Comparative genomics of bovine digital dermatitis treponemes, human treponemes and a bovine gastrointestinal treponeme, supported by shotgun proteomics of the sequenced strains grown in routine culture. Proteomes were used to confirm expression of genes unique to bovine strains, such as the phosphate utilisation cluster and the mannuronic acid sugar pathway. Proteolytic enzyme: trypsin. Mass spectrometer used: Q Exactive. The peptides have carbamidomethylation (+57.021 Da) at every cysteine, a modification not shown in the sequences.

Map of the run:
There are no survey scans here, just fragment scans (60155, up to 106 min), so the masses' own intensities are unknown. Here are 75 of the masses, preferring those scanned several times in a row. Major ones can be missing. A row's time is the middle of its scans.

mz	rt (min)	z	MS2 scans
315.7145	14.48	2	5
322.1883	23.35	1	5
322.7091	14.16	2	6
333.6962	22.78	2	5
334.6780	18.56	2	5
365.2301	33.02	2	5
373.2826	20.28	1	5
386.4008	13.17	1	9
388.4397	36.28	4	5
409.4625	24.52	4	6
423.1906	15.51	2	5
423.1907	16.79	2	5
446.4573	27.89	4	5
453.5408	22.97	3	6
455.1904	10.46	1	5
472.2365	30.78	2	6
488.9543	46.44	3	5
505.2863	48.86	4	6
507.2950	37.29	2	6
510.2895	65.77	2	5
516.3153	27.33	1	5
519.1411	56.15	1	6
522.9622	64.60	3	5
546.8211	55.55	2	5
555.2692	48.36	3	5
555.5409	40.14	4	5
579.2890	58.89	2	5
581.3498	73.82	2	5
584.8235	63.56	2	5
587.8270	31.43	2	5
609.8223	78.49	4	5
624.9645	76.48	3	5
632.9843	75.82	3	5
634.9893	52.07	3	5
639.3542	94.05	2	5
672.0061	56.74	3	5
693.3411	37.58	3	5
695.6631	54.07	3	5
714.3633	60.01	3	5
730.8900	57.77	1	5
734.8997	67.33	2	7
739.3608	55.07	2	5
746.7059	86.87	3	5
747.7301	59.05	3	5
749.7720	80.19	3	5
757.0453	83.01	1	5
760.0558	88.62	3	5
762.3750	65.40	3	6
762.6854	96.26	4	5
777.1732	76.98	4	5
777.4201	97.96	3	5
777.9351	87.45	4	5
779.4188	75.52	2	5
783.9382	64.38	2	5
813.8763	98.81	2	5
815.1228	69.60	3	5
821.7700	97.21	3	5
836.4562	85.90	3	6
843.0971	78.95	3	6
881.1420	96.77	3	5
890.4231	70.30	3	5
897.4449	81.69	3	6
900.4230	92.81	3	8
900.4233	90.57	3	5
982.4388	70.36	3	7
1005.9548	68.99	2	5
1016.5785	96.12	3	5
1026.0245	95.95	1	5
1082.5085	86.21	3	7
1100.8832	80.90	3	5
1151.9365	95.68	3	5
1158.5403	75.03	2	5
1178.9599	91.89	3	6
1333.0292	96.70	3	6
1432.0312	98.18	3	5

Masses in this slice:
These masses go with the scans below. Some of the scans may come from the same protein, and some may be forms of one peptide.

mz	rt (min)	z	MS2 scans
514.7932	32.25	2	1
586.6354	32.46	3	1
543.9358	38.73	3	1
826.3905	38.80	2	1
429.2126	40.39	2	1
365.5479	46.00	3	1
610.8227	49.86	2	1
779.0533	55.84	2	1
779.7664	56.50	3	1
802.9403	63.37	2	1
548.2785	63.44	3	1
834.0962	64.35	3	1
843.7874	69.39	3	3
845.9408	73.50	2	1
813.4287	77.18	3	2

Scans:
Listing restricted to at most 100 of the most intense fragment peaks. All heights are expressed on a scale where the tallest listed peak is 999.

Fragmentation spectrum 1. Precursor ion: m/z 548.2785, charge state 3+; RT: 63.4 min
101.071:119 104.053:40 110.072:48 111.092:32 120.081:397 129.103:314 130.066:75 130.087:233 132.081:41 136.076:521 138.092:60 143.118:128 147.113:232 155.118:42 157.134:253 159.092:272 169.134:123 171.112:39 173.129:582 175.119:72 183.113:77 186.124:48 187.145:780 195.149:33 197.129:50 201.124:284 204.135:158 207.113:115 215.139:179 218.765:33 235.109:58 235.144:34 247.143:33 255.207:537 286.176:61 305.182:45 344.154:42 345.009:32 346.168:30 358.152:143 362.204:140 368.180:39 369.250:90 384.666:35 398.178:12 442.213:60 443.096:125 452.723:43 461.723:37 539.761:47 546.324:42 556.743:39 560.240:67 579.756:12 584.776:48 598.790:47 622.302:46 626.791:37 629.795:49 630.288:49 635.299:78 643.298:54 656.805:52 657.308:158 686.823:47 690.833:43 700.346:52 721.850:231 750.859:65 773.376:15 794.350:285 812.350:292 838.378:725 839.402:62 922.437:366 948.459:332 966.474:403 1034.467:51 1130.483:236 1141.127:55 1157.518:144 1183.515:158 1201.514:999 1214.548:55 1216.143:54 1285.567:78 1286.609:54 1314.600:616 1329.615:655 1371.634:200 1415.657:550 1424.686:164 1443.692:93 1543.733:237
Call: VTIAYEPVWAIGTGK, carrying a calcium ion in place of two protons (+37.947 Da) at an undetermined site, very likely, 90%
Source protein: Triosephosphate isomerase (tpiA, A0A0B7GU76, Treponema phagedenis)
Annotated peaks:
147.113: y1
204.135: y2
305.182: y3
362.204: y4
546.324: y6
629.795: y11++
1329.615: y12
721.850: y13++
201.124: b2
812.350: b7
129.103: y1-H2O
130.087: y1-NH3
186.124: y2-H2O
656.805: y12-NH3++
1424.686: y13-H2O
183.113: b2-H2O
173.129: a2
286.176: TIA internal
136.076: imm. Y
159.092: imm. W

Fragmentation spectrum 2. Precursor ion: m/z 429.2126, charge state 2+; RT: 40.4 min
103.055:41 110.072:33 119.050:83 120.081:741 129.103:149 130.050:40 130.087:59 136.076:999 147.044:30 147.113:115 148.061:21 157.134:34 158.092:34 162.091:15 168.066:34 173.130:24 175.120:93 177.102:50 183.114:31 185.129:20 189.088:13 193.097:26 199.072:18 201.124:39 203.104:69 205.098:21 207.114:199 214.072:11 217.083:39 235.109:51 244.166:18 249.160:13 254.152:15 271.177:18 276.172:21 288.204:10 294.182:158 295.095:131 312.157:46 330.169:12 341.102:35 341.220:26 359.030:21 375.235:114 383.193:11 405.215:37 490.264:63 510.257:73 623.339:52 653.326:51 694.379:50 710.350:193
Call: FGYDSLR, near certain, 99%
Source protein: Translocation and assembly module TamB C-terminal domain-containing protein (FUT82_11235, A0AAE6IUI4, Treponema phagedenis)
Annotated peaks:
175.120: y1
288.204: y2
375.235: y3
490.264: y4
653.326: y5
710.350: y6
205.098: b2
158.092: y1-NH3
271.177: y2-NH3
177.102: a2
173.130: SL-CO internal
183.114: SL-H2O internal
201.124: SL internal
120.081: imm. F
136.076: imm. Y

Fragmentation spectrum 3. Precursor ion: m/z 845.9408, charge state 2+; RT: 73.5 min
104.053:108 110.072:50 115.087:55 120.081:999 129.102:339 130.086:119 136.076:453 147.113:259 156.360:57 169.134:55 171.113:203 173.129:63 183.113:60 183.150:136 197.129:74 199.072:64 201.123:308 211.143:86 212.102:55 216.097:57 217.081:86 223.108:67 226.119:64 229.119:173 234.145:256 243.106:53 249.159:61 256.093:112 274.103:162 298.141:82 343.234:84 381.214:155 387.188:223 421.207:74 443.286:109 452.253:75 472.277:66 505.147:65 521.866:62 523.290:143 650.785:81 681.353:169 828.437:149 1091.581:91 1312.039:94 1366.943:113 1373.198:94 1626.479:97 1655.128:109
Call: IGTDLSYLFGTAAFSK, near certain, 99%
Source protein: Translocation and assembly module TamB C-terminal domain-containing protein (FUT82_11235, A0AAE6IUI4, Treponema phagedenis)
Annotated peaks:
147.113: y1
234.145: y2
381.214: y3
452.253: y4
523.290: y5
681.353: y7
171.113: b2
387.188: b4
129.102: y1-H2O
130.086: y1-NH3
173.129: LS-CO internal
183.113: LS-H2O internal
199.072: TD-H2O internal
201.123: LS internal
217.081: TD internal
229.119: DL internal
256.093: GTD-H2O internal
274.103: GTD internal
120.081: imm. F
136.076: imm. Y

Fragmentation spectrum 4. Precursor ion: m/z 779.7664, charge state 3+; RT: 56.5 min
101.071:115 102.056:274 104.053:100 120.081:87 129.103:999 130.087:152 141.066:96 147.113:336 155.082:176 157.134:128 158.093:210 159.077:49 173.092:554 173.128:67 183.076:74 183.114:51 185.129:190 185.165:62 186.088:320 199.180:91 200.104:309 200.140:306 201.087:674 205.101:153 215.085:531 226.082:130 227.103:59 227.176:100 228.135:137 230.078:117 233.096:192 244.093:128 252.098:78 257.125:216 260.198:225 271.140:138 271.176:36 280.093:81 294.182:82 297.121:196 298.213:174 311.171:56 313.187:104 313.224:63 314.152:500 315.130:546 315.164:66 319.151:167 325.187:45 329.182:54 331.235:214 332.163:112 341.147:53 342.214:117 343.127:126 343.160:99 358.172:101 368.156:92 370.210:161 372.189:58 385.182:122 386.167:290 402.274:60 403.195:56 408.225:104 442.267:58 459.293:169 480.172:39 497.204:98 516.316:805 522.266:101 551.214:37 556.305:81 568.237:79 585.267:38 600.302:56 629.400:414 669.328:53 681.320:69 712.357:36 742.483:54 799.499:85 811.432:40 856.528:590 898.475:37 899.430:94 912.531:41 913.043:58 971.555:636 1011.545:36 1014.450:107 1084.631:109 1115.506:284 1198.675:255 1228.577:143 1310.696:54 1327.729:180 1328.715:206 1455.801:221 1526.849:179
Call: AENAQALLAKENIDGGLIGGAALK, near certain, 99%
Source protein: Triosephosphate isomerase (tpiA, A0A0B7GU76, Treponema phagedenis)
Annotated peaks:
147.113: y1
260.198: y2
331.235: y3
402.274: y4
459.293: y5
516.316: y6
629.400: y7
742.483: y8
799.499: y9
856.528: y10
971.555: y11
1084.631: y12
1198.675: y13
1327.729: y14
1455.801: y15
1526.849: y16
912.531: y19++
201.087: b2
315.130: b3
386.167: b4
585.267: b6
811.432: b8
129.103: y1-H2O
130.087: y1-NH3
313.224: y3-H2O
442.267: y5-NH3
1310.696: y14-NH3
183.076: b2-H2O
297.121: b3-H2O
368.156: b4-H2O
497.204: b5-NH3
568.237: b6-NH3
681.320: b7-NH3
173.092: a2
358.172: a4
157.134: AL-CO internal
158.093: NA-CO internal
185.129: AL internal
186.088: NA internal
199.180: LL-CO internal
200.104: AQ internal
200.140: AK internal
226.082: EN-H2O internal
227.176: LL internal
228.135: NI internal
230.078: DGG internal
244.093: EN internal
257.125: GGAA internal
271.140: AQA internal
298.213: ALL internal
311.171: AKE-H2O internal
313.187: QAL internal
329.182: AKE internal
343.160: NID internal
372.189: KEN internal
385.182: NAQA internal
101.071: imm. Q
102.056: imm. E
Probable co-eluting peptide: MTVLTDTEFNNFK, 2+, precursor 780.38. Ions: b2 233.096, y2 294.182, b3 332.163, y3 408.225, y4 522.266, y7 899.430, y8 1014.450, y9 1115.506

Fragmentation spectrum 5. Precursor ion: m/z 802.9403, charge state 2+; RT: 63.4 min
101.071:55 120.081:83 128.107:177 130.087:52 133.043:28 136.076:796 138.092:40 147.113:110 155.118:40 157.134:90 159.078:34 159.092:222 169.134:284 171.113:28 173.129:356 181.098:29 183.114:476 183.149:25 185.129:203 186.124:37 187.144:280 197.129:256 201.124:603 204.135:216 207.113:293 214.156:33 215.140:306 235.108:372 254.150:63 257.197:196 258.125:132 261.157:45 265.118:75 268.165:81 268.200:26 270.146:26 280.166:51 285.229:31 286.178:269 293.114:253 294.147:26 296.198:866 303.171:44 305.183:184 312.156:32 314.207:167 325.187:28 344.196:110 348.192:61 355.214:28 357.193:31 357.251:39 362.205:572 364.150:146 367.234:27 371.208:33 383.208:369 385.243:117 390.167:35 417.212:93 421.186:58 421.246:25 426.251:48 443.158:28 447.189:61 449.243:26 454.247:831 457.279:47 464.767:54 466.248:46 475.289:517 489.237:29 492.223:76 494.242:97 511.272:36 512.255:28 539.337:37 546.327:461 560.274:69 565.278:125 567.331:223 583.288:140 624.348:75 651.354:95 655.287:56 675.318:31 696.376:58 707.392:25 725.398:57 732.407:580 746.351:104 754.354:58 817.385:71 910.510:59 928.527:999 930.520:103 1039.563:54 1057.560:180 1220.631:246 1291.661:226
Compared with scan 1, the neutral mass is about 37.95 Da lighter. Recurring here: scan 1's b2, y1, y2, y3, y4 and y6. Moved by the same mass: that scan's y12 to 1291.661.
Call: VTIAYEPVWAIGTGK, near certain, 99%
Source protein: Triosephosphate isomerase (tpiA, A0A0B7GU76, Treponema phagedenis)
Annotated peaks:
147.113: y1
204.135: y2
305.183: y3
362.205: y4
475.289: y5
546.327: y6
732.407: y7
928.527: y9
464.767: y9++
1057.560: y10
1220.631: y11
1291.661: y12
201.124: b2
314.207: b3
385.243: b4
130.087: y1-NH3
186.124: y2-H2O
344.196: y4-H2O
457.279: y5-H2O
910.510: y9-H2O
1039.563: y10-H2O
183.114: b2-H2O
296.198: b3-H2O
367.234: b4-H2O
173.129: a2
357.251: a4
157.134: IA-CO internal
159.078: GT internal
169.134: PV-CO internal
171.113: IG internal
185.129: IA internal
187.144: TI-CO internal
197.129: PV internal
207.113: AY-CO internal
215.140: TI internal
235.108: AY internal
258.125: WA internal
265.118: YE-CO internal
268.165: TIA-H2O internal
286.178: TIA internal
293.114: YE internal
348.192: IAY internal
357.193: VWA internal
364.150: AYE internal
371.208: WAI internal
383.208: PVW internal
390.167: YEP internal
449.243: TIAY internal
454.247: PVWA internal
489.237: YEPV internal
512.255: EPVW internal
567.331: PVWAI internal
624.348: PVWAIG internal
136.076: imm. Y
159.092: imm. W

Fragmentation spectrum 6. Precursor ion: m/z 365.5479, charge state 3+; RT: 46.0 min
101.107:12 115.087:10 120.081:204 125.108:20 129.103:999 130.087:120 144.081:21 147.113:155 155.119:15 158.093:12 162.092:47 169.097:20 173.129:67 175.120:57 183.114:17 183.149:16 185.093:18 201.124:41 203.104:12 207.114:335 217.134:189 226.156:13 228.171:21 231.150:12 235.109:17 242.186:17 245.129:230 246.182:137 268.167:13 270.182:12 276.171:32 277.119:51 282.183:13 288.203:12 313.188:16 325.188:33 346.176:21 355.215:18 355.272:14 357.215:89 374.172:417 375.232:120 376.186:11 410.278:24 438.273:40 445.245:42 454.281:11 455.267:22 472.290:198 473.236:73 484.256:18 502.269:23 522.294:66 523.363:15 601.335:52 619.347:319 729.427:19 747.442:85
Call: LSFKPFEVK, very likely, 90%
Source protein: Alpha-mannosidase (FUT82_03790, A0AAE6ISU0, Treponema phagedenis)
Annotated peaks:
147.113: y1
246.182: y2
522.294: y4
619.347: y5
747.442: y6
201.124: b2
129.103: y1-H2O
130.087: y1-NH3
228.171: y2-H2O
357.215: y3-H2O
601.335: y5-H2O
729.427: y6-H2O
183.114: b2-H2O
173.129: a2
374.172: PFE internal
376.186: FEV internal
502.269: KPFE internal
101.107: imm. K
120.081: imm. F

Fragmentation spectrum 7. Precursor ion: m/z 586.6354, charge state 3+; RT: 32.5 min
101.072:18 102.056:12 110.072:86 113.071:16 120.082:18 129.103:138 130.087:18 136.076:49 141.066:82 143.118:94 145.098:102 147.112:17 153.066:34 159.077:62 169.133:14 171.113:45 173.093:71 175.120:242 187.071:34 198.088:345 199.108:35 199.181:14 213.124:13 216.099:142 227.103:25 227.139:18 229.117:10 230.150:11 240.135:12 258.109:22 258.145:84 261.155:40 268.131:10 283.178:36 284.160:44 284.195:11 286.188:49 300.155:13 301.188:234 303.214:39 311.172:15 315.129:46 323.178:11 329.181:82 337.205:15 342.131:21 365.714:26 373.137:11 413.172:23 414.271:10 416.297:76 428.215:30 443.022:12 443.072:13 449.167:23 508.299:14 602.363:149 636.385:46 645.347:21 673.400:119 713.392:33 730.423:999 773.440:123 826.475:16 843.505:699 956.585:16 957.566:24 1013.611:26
Call: TATPEDADAIHAYVRK, very likely, 90%
Source protein: Triosephosphate isomerase (tpiA, A0A0B7GU76, Treponema phagedenis)
Annotated peaks:
147.112: y1
303.214: y2
283.178: y4++
636.385: y5
773.440: y6
957.566: y8
173.093: b2
129.103: y1-H2O
130.087: y1-NH3
286.188: y2-NH3
145.098: a2
102.056: imm. E
110.072: imm. H
136.076: imm. Y

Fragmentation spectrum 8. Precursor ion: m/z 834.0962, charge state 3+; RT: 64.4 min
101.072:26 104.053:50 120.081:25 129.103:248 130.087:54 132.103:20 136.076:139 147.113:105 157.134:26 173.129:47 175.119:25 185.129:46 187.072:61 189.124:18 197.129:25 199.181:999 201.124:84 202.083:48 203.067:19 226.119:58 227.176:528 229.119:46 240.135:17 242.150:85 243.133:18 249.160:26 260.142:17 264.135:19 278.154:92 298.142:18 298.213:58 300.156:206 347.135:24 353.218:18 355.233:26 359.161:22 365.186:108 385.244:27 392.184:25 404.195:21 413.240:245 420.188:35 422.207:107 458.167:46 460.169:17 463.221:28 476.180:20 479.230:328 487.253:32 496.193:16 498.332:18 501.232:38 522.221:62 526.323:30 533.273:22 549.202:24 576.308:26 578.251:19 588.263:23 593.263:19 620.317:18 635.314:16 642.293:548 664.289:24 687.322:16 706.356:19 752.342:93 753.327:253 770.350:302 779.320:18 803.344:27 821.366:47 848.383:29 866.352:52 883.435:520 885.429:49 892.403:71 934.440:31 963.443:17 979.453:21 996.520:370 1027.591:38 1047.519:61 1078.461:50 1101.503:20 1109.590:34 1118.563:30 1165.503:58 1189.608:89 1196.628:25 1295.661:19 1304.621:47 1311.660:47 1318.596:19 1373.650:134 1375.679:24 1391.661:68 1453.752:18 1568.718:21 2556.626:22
Call: IIADIYDKDAADSIIIQYGGSMK, near certain, 99%
Source protein: Triosephosphate isomerase (tpiA, A0A0B7GU76, Treponema phagedenis)
Annotated peaks:
147.113: y1
278.154: y2
365.186: y3
422.207: y4
479.230: y5
642.293: y6
770.350: y7
883.435: y8
996.520: y9
1196.628: y11
1311.660: y12
227.176: b2
298.213: b3
413.240: b4
526.323: b5
1118.563: b10
1189.608: b11
1391.661: b13
129.103: y1-H2O
130.087: y1-NH3
260.142: y2-H2O
404.195: y4-H2O
752.342: y7-H2O
753.327: y7-NH3
1373.650: b13-H2O
199.181: a2
385.244: a4
498.332: a5
157.134: IA-CO internal
173.129: SI-CO internal
185.129: IA internal
187.072: AD internal
201.124: SI internal
202.083: GGS internal
203.067: DS internal
229.119: DI internal
242.150: IQ internal
300.156: IAD internal
355.233: IIQ internal
392.184: DIY internal
463.221: ADIY internal
522.221: YDKD internal
101.072: imm. Q
104.053: imm. M
136.076: imm. Y

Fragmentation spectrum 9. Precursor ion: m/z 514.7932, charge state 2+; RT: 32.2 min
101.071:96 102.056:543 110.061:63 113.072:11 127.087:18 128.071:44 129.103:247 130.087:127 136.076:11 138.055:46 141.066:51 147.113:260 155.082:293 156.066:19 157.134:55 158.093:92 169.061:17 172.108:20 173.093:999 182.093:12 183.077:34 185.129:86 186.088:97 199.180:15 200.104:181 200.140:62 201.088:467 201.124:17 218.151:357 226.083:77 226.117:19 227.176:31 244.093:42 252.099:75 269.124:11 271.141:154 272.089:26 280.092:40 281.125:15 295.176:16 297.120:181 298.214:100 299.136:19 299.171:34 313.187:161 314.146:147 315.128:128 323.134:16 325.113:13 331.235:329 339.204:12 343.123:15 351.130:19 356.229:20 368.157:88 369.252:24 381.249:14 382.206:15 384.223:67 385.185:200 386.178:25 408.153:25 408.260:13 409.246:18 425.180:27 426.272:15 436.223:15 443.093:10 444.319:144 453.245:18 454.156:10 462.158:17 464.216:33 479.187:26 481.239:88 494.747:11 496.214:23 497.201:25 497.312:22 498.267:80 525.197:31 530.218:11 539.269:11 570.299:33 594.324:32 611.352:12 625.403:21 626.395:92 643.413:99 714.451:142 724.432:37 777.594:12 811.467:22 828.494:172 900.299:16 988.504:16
Relative to scan 4, this peptide measures about 1308.71 Da lighter. Recurring here: scan 4's b2, b3 and y1.
Call: AENAQALLAK, near certain, 99%
Source protein: Triosephosphate isomerase (tpiA, A0A0B7GU76, Treponema phagedenis)
Annotated peaks:
147.113: y1
218.151: y2
331.235: y3
444.319: y4
643.413: y6
714.451: y7
828.494: y8
201.088: b2
315.128: b3
129.103: y1-H2O
130.087: y1-NH3
200.140: y2-H2O
201.124: y2-NH3
626.395: y6-NH3
811.467: y8-NH3
183.077: b2-H2O
297.120: b3-H2O
368.157: b4-H2O
496.214: b5-H2O
497.201: b5-NH3
173.093: a2
157.134: AL-CO internal
158.093: NA-CO internal
172.108: AQ-CO internal
185.129: AL internal
186.088: NA internal
199.180: LL-CO internal
200.104: AQ internal
226.083: EN-H2O internal
227.176: LL internal
244.093: EN internal
271.141: AQA internal
298.214: ALL internal
313.187: QAL internal
314.146: NAQ internal
369.252: ALLA internal
384.223: AQAL internal
385.185: NAQA internal
426.272: QALL internal
101.071: imm. Q
102.056: imm. E

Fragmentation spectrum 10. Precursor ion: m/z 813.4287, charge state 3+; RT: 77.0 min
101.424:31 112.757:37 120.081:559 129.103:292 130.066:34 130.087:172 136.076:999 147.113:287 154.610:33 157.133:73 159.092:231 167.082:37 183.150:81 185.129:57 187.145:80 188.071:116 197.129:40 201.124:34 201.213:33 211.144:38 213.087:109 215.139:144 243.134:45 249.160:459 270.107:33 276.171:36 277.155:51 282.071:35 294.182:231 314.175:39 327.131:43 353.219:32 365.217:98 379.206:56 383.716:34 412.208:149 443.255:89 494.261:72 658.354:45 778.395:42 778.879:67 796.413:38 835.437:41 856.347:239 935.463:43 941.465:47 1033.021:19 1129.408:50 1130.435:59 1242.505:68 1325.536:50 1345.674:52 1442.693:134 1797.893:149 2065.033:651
Call: not identified

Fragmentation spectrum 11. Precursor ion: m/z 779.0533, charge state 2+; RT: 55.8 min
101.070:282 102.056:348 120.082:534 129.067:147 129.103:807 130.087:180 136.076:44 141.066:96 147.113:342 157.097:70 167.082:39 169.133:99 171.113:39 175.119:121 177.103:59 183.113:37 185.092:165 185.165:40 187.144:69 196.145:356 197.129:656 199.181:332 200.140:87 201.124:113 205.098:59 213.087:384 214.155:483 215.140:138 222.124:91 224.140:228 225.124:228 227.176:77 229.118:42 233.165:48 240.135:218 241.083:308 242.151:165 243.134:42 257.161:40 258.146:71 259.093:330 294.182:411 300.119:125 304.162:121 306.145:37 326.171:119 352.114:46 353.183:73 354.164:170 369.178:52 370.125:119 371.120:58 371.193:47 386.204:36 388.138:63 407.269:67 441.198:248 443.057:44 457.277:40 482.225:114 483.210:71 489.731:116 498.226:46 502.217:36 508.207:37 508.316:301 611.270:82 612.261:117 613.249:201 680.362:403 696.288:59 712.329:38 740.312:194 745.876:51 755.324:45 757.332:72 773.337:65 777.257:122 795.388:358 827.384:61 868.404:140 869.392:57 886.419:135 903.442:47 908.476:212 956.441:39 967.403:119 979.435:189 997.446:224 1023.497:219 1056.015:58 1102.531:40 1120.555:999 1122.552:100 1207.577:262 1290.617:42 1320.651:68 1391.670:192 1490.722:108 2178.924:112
Call: none found
Several fragments fit a peptide of similar m/z: QLEEEEKQLSPDLDGDTLFK, 3+, precursor 778.72. Ions: y1 147.113, b2 242.151, y2 294.182, b3 371.193, y3 407.269, y4 508.316, y6 680.362, y7 795.388, b7 886.419, y8 908.476, y9 1023.497, y10 1120.555, y11 1207.577

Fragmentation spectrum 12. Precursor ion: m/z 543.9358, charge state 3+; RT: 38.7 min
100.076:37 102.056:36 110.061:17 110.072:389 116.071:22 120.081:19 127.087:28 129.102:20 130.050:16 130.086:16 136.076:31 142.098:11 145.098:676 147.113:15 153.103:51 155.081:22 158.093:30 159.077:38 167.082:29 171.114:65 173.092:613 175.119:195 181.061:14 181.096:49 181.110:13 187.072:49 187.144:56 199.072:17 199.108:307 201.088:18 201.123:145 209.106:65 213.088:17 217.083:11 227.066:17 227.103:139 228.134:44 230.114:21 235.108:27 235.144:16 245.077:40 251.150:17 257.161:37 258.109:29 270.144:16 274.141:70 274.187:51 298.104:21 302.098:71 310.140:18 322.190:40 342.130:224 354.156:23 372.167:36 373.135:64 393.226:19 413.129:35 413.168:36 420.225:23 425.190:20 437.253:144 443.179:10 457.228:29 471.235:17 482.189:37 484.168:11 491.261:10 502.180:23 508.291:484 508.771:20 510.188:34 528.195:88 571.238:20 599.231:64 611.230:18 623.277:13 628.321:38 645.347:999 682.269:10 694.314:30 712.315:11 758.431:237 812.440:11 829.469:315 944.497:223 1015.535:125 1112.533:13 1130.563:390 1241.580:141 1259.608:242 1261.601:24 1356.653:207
Relative to scan 7, this peptide measures about 128.10 Da lighter. Recurring here: that scan's b2. Shifted by that mass: that scan's y2 to 175.119 (y1 here), y5 to 508.291 (y4 here), y6 to 645.347 (y5 here), y8 to 829.469 (y7 here).
Call: TATPEDADAIHAYVR, near certain, 99%
Source protein: Triosephosphate isomerase (tpiA, A0A0B7GU76, Treponema phagedenis)
Annotated peaks:
175.119: y1
274.187: y2
437.253: y3
508.291: y4
645.347: y5
758.431: y6
829.469: y7
944.497: y8
1015.535: y9
1130.563: y10
1259.608: y11
1356.653: y12
173.092: b2
274.141: b3
158.093: y1-NH3
257.161: y2-NH3
420.225: y3-NH3
491.261: y4-NH3
628.321: y5-NH3
812.440: y7-NH3
1241.580: y11-H2O
155.081: b2-H2O
145.098: a2
159.077: DA-CO internal
171.114: TP-CO internal
181.096: TP-H2O internal
181.110: HA-CO internal
187.072: DA internal
199.108: TP internal
209.106: HA internal
217.083: ED-CO internal
227.066: ED-H2O internal
227.103: PE internal
235.108: AY internal
245.077: ED internal
251.150: IH internal
258.109: ADA internal
270.144: ATP internal
302.098: DAD internal
322.190: AIH internal
342.130: PED internal
372.167: HAY internal
373.135: DADA internal
393.226: AIHA internal
413.168: PEDA internal
443.179: TPED internal
471.235: HAYV internal
528.195: PEDAD internal
599.231: PEDADA internal
102.056: imm. E
110.072: imm. H
136.076: imm. Y

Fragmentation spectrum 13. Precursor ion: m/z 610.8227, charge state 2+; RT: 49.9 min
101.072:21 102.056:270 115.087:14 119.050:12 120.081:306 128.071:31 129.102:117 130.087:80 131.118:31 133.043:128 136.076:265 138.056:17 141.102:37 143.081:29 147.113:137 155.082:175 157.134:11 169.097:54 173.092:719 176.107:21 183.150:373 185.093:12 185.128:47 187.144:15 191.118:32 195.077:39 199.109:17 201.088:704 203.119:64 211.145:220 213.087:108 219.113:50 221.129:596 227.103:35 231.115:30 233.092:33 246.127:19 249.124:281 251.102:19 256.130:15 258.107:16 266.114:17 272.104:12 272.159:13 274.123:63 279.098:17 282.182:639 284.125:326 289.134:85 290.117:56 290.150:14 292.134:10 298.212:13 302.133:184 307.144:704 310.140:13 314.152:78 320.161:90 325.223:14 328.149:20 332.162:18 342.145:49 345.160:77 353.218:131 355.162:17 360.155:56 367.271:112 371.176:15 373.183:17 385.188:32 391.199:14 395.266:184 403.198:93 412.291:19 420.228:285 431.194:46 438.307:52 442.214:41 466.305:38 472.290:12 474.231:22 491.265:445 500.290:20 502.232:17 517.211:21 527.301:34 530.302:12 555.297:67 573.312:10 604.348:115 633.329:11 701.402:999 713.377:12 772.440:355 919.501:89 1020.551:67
Call: AETFAPIALCK, near certain, 99%
Source protein: Triosephosphate isomerase (tpiA, A0A0B7GU76, Treponema phagedenis)
Annotated peaks:
147.113: y1
307.144: y2
420.228: y3
491.265: y4
604.348: y5
701.402: y6
772.440: y7
919.501: y8
1020.551: y9
201.088: b2
302.133: b3
129.102: y1-H2O
130.087: y1-NH3
289.134: y2-H2O
290.117: y2-NH3
403.198: y3-NH3
284.125: b3-H2O
431.194: b4-H2O
502.232: b5-H2O
173.092: a2
141.102: AP-CO internal
157.134: IA-CO internal
169.097: AP internal
183.150: PI-CO internal
185.128: IA internal
191.118: FA-CO internal
211.145: PI internal
219.113: FA internal
221.129: TF-CO internal
231.115: TF-H2O internal
246.127: LC-CO internal
249.124: TF internal
274.123: LC internal
282.182: API internal
298.212: IAL internal
320.161: TFA internal
345.160: ALC internal
353.218: APIA internal
395.266: PIAL internal
555.297: PIALC internal
102.056: imm. E
120.081: imm. F
133.043: imm. C(cam)

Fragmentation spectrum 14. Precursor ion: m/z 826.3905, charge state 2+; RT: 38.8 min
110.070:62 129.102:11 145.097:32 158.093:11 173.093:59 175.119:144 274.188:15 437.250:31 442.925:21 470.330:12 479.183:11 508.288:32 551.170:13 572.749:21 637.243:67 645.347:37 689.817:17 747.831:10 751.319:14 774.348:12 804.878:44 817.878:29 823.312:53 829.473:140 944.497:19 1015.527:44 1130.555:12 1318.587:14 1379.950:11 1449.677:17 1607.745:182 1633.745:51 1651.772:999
Against scan 12, the neutral mass is about 21.98 Da heavier. The peaks in common include scan 12's y2, y3, y4, y5, y7, y8, y9 and y10.
Call: TATPEDADAIHAYVR, carrying a sodium ion in place of a proton (+21.982 Da) at an undetermined site, very likely, 90%
Source protein: Triosephosphate isomerase (tpiA, A0A0B7GU76, Treponema phagedenis)
Annotated peaks:
175.119: y1
274.188: y2
437.250: y3
508.288: y4
645.347: y5
829.473: y7
944.497: y8
1015.527: y9
1130.555: y10
689.817: y12++
173.093: b2
637.243: b6
823.312: b8
572.749: b11++
158.093: y1-NH3
145.097: a2
817.878: parent-NH3++
1651.772: parent
110.070: imm. H

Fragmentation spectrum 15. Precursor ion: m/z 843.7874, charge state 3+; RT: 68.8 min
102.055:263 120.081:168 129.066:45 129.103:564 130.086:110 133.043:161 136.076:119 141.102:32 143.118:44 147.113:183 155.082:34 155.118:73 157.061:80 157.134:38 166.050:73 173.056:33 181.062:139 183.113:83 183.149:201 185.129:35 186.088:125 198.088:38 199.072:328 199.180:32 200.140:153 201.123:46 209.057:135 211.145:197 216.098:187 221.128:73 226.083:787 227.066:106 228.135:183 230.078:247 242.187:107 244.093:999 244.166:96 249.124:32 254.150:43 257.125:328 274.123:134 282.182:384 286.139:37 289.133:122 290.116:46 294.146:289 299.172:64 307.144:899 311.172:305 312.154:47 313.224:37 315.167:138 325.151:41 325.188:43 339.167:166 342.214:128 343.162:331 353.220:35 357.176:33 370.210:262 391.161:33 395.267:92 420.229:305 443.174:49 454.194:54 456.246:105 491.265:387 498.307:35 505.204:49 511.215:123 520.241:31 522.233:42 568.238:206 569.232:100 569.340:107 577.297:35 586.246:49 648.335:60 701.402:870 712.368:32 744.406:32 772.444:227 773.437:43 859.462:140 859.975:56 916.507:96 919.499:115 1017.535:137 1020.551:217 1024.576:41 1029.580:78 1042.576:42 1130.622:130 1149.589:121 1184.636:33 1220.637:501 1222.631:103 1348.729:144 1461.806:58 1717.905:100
Against scan 13, this peptide measures about 1308.71 Da heavier. The peaks in common include scan 13's y1, y2, y3, y4, y6, y7, y8 and y9.
Call: ENIDGGLIGGAALKAETFAPIALCK, near certain, 99%
Source protein: Triosephosphate isomerase (tpiA, A0A0B7GU76, Treponema phagedenis)
Annotated peaks:
147.113: y1
307.144: y2
420.229: y3
491.265: y4
701.402: y6
772.444: y7
919.499: y8
1020.551: y9
1149.589: y10
1220.637: y11
1348.729: y12
1461.806: y13
1717.905: y17
859.462: y17++
1029.580: y21++
244.093: b2
357.176: b3
586.246: b6
129.103: y1-H2O
130.086: y1-NH3
289.133: y2-H2O
290.116: y2-NH3
226.083: b2-H2O
227.066: b2-NH3
339.167: b3-H2O
454.194: b4-H2O
511.215: b5-H2O
568.238: b6-H2O
102.055: a1
216.098: a2
129.066: GA internal
157.134: AL-CO internal
173.056: DG internal
183.149: PI-CO internal
185.129: AL internal
186.088: GGA internal
200.140: KA internal
211.145: PI internal
221.128: TF-CO internal
228.135: NI internal
230.078: DGG internal
242.187: LK internal
249.124: TF internal
257.125: GGAA internal
274.123: LC internal
282.182: API internal
286.139: IDG internal
299.172: IGGA internal
313.224: ALK internal
343.162: NID internal
353.220: APIA internal
395.267: PIAL internal
120.081: imm. F
133.043: imm. C(cam)

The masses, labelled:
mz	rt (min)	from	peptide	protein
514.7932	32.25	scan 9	AENAQALLAK	tpiA
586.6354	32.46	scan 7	TATPEDADAIHAYVRK	tpiA
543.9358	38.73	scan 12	TATPEDADAIHAYVR	tpiA
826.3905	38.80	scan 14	TATPEDADAIHAYVR + a sodium ion in place of a proton (+21.982 Da) (site open)	tpiA
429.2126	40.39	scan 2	FGYDSLR	Translocation and assembly module TamB C-terminal domain-containing protein (A0AAE6IUI4)
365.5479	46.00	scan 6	LSFKPFEVK	Alpha-mannosidase (A0AAE6ISU0)
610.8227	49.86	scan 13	AETFAPIALCK	tpiA
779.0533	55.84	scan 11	unassigned	-
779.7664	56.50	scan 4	AENAQALLAKENIDGGLIGGAALK	tpiA
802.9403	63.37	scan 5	VTIAYEPVWAIGTGK	tpiA
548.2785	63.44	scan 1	VTIAYEPVWAIGTGK with a calcium ion in place of two protons (+37.947 Da); the site is not settled	tpiA
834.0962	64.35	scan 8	IIADIYDKDAADSIIIQYGGSMK	tpiA
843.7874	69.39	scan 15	ENIDGGLIGGAALKAETFAPIALCK	tpiA
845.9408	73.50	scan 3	IGTDLSYLFGTAAFSK	Translocation and assembly module TamB C-terminal domain-containing protein (A0AAE6IUI4)
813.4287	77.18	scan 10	unassigned	-

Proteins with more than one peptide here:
- Scans 1, 4, 5, 7, 8, 9, 12, 13, 14 and 15: 8 peptides of Triosephosphate isomerase (tpiA, A0A0B7GU76, Treponema phagedenis). These scans cover residues 161-249 of its 249 residues.
- Scans 2 and 3: 2 peptides of Translocation and assembly module TamB C-terminal domain-containing protein (FUT82_11235, A0AAE6IUI4, Treponema phagedenis). These scans cover residues 687-693 and 720-735 of its 1478 residues.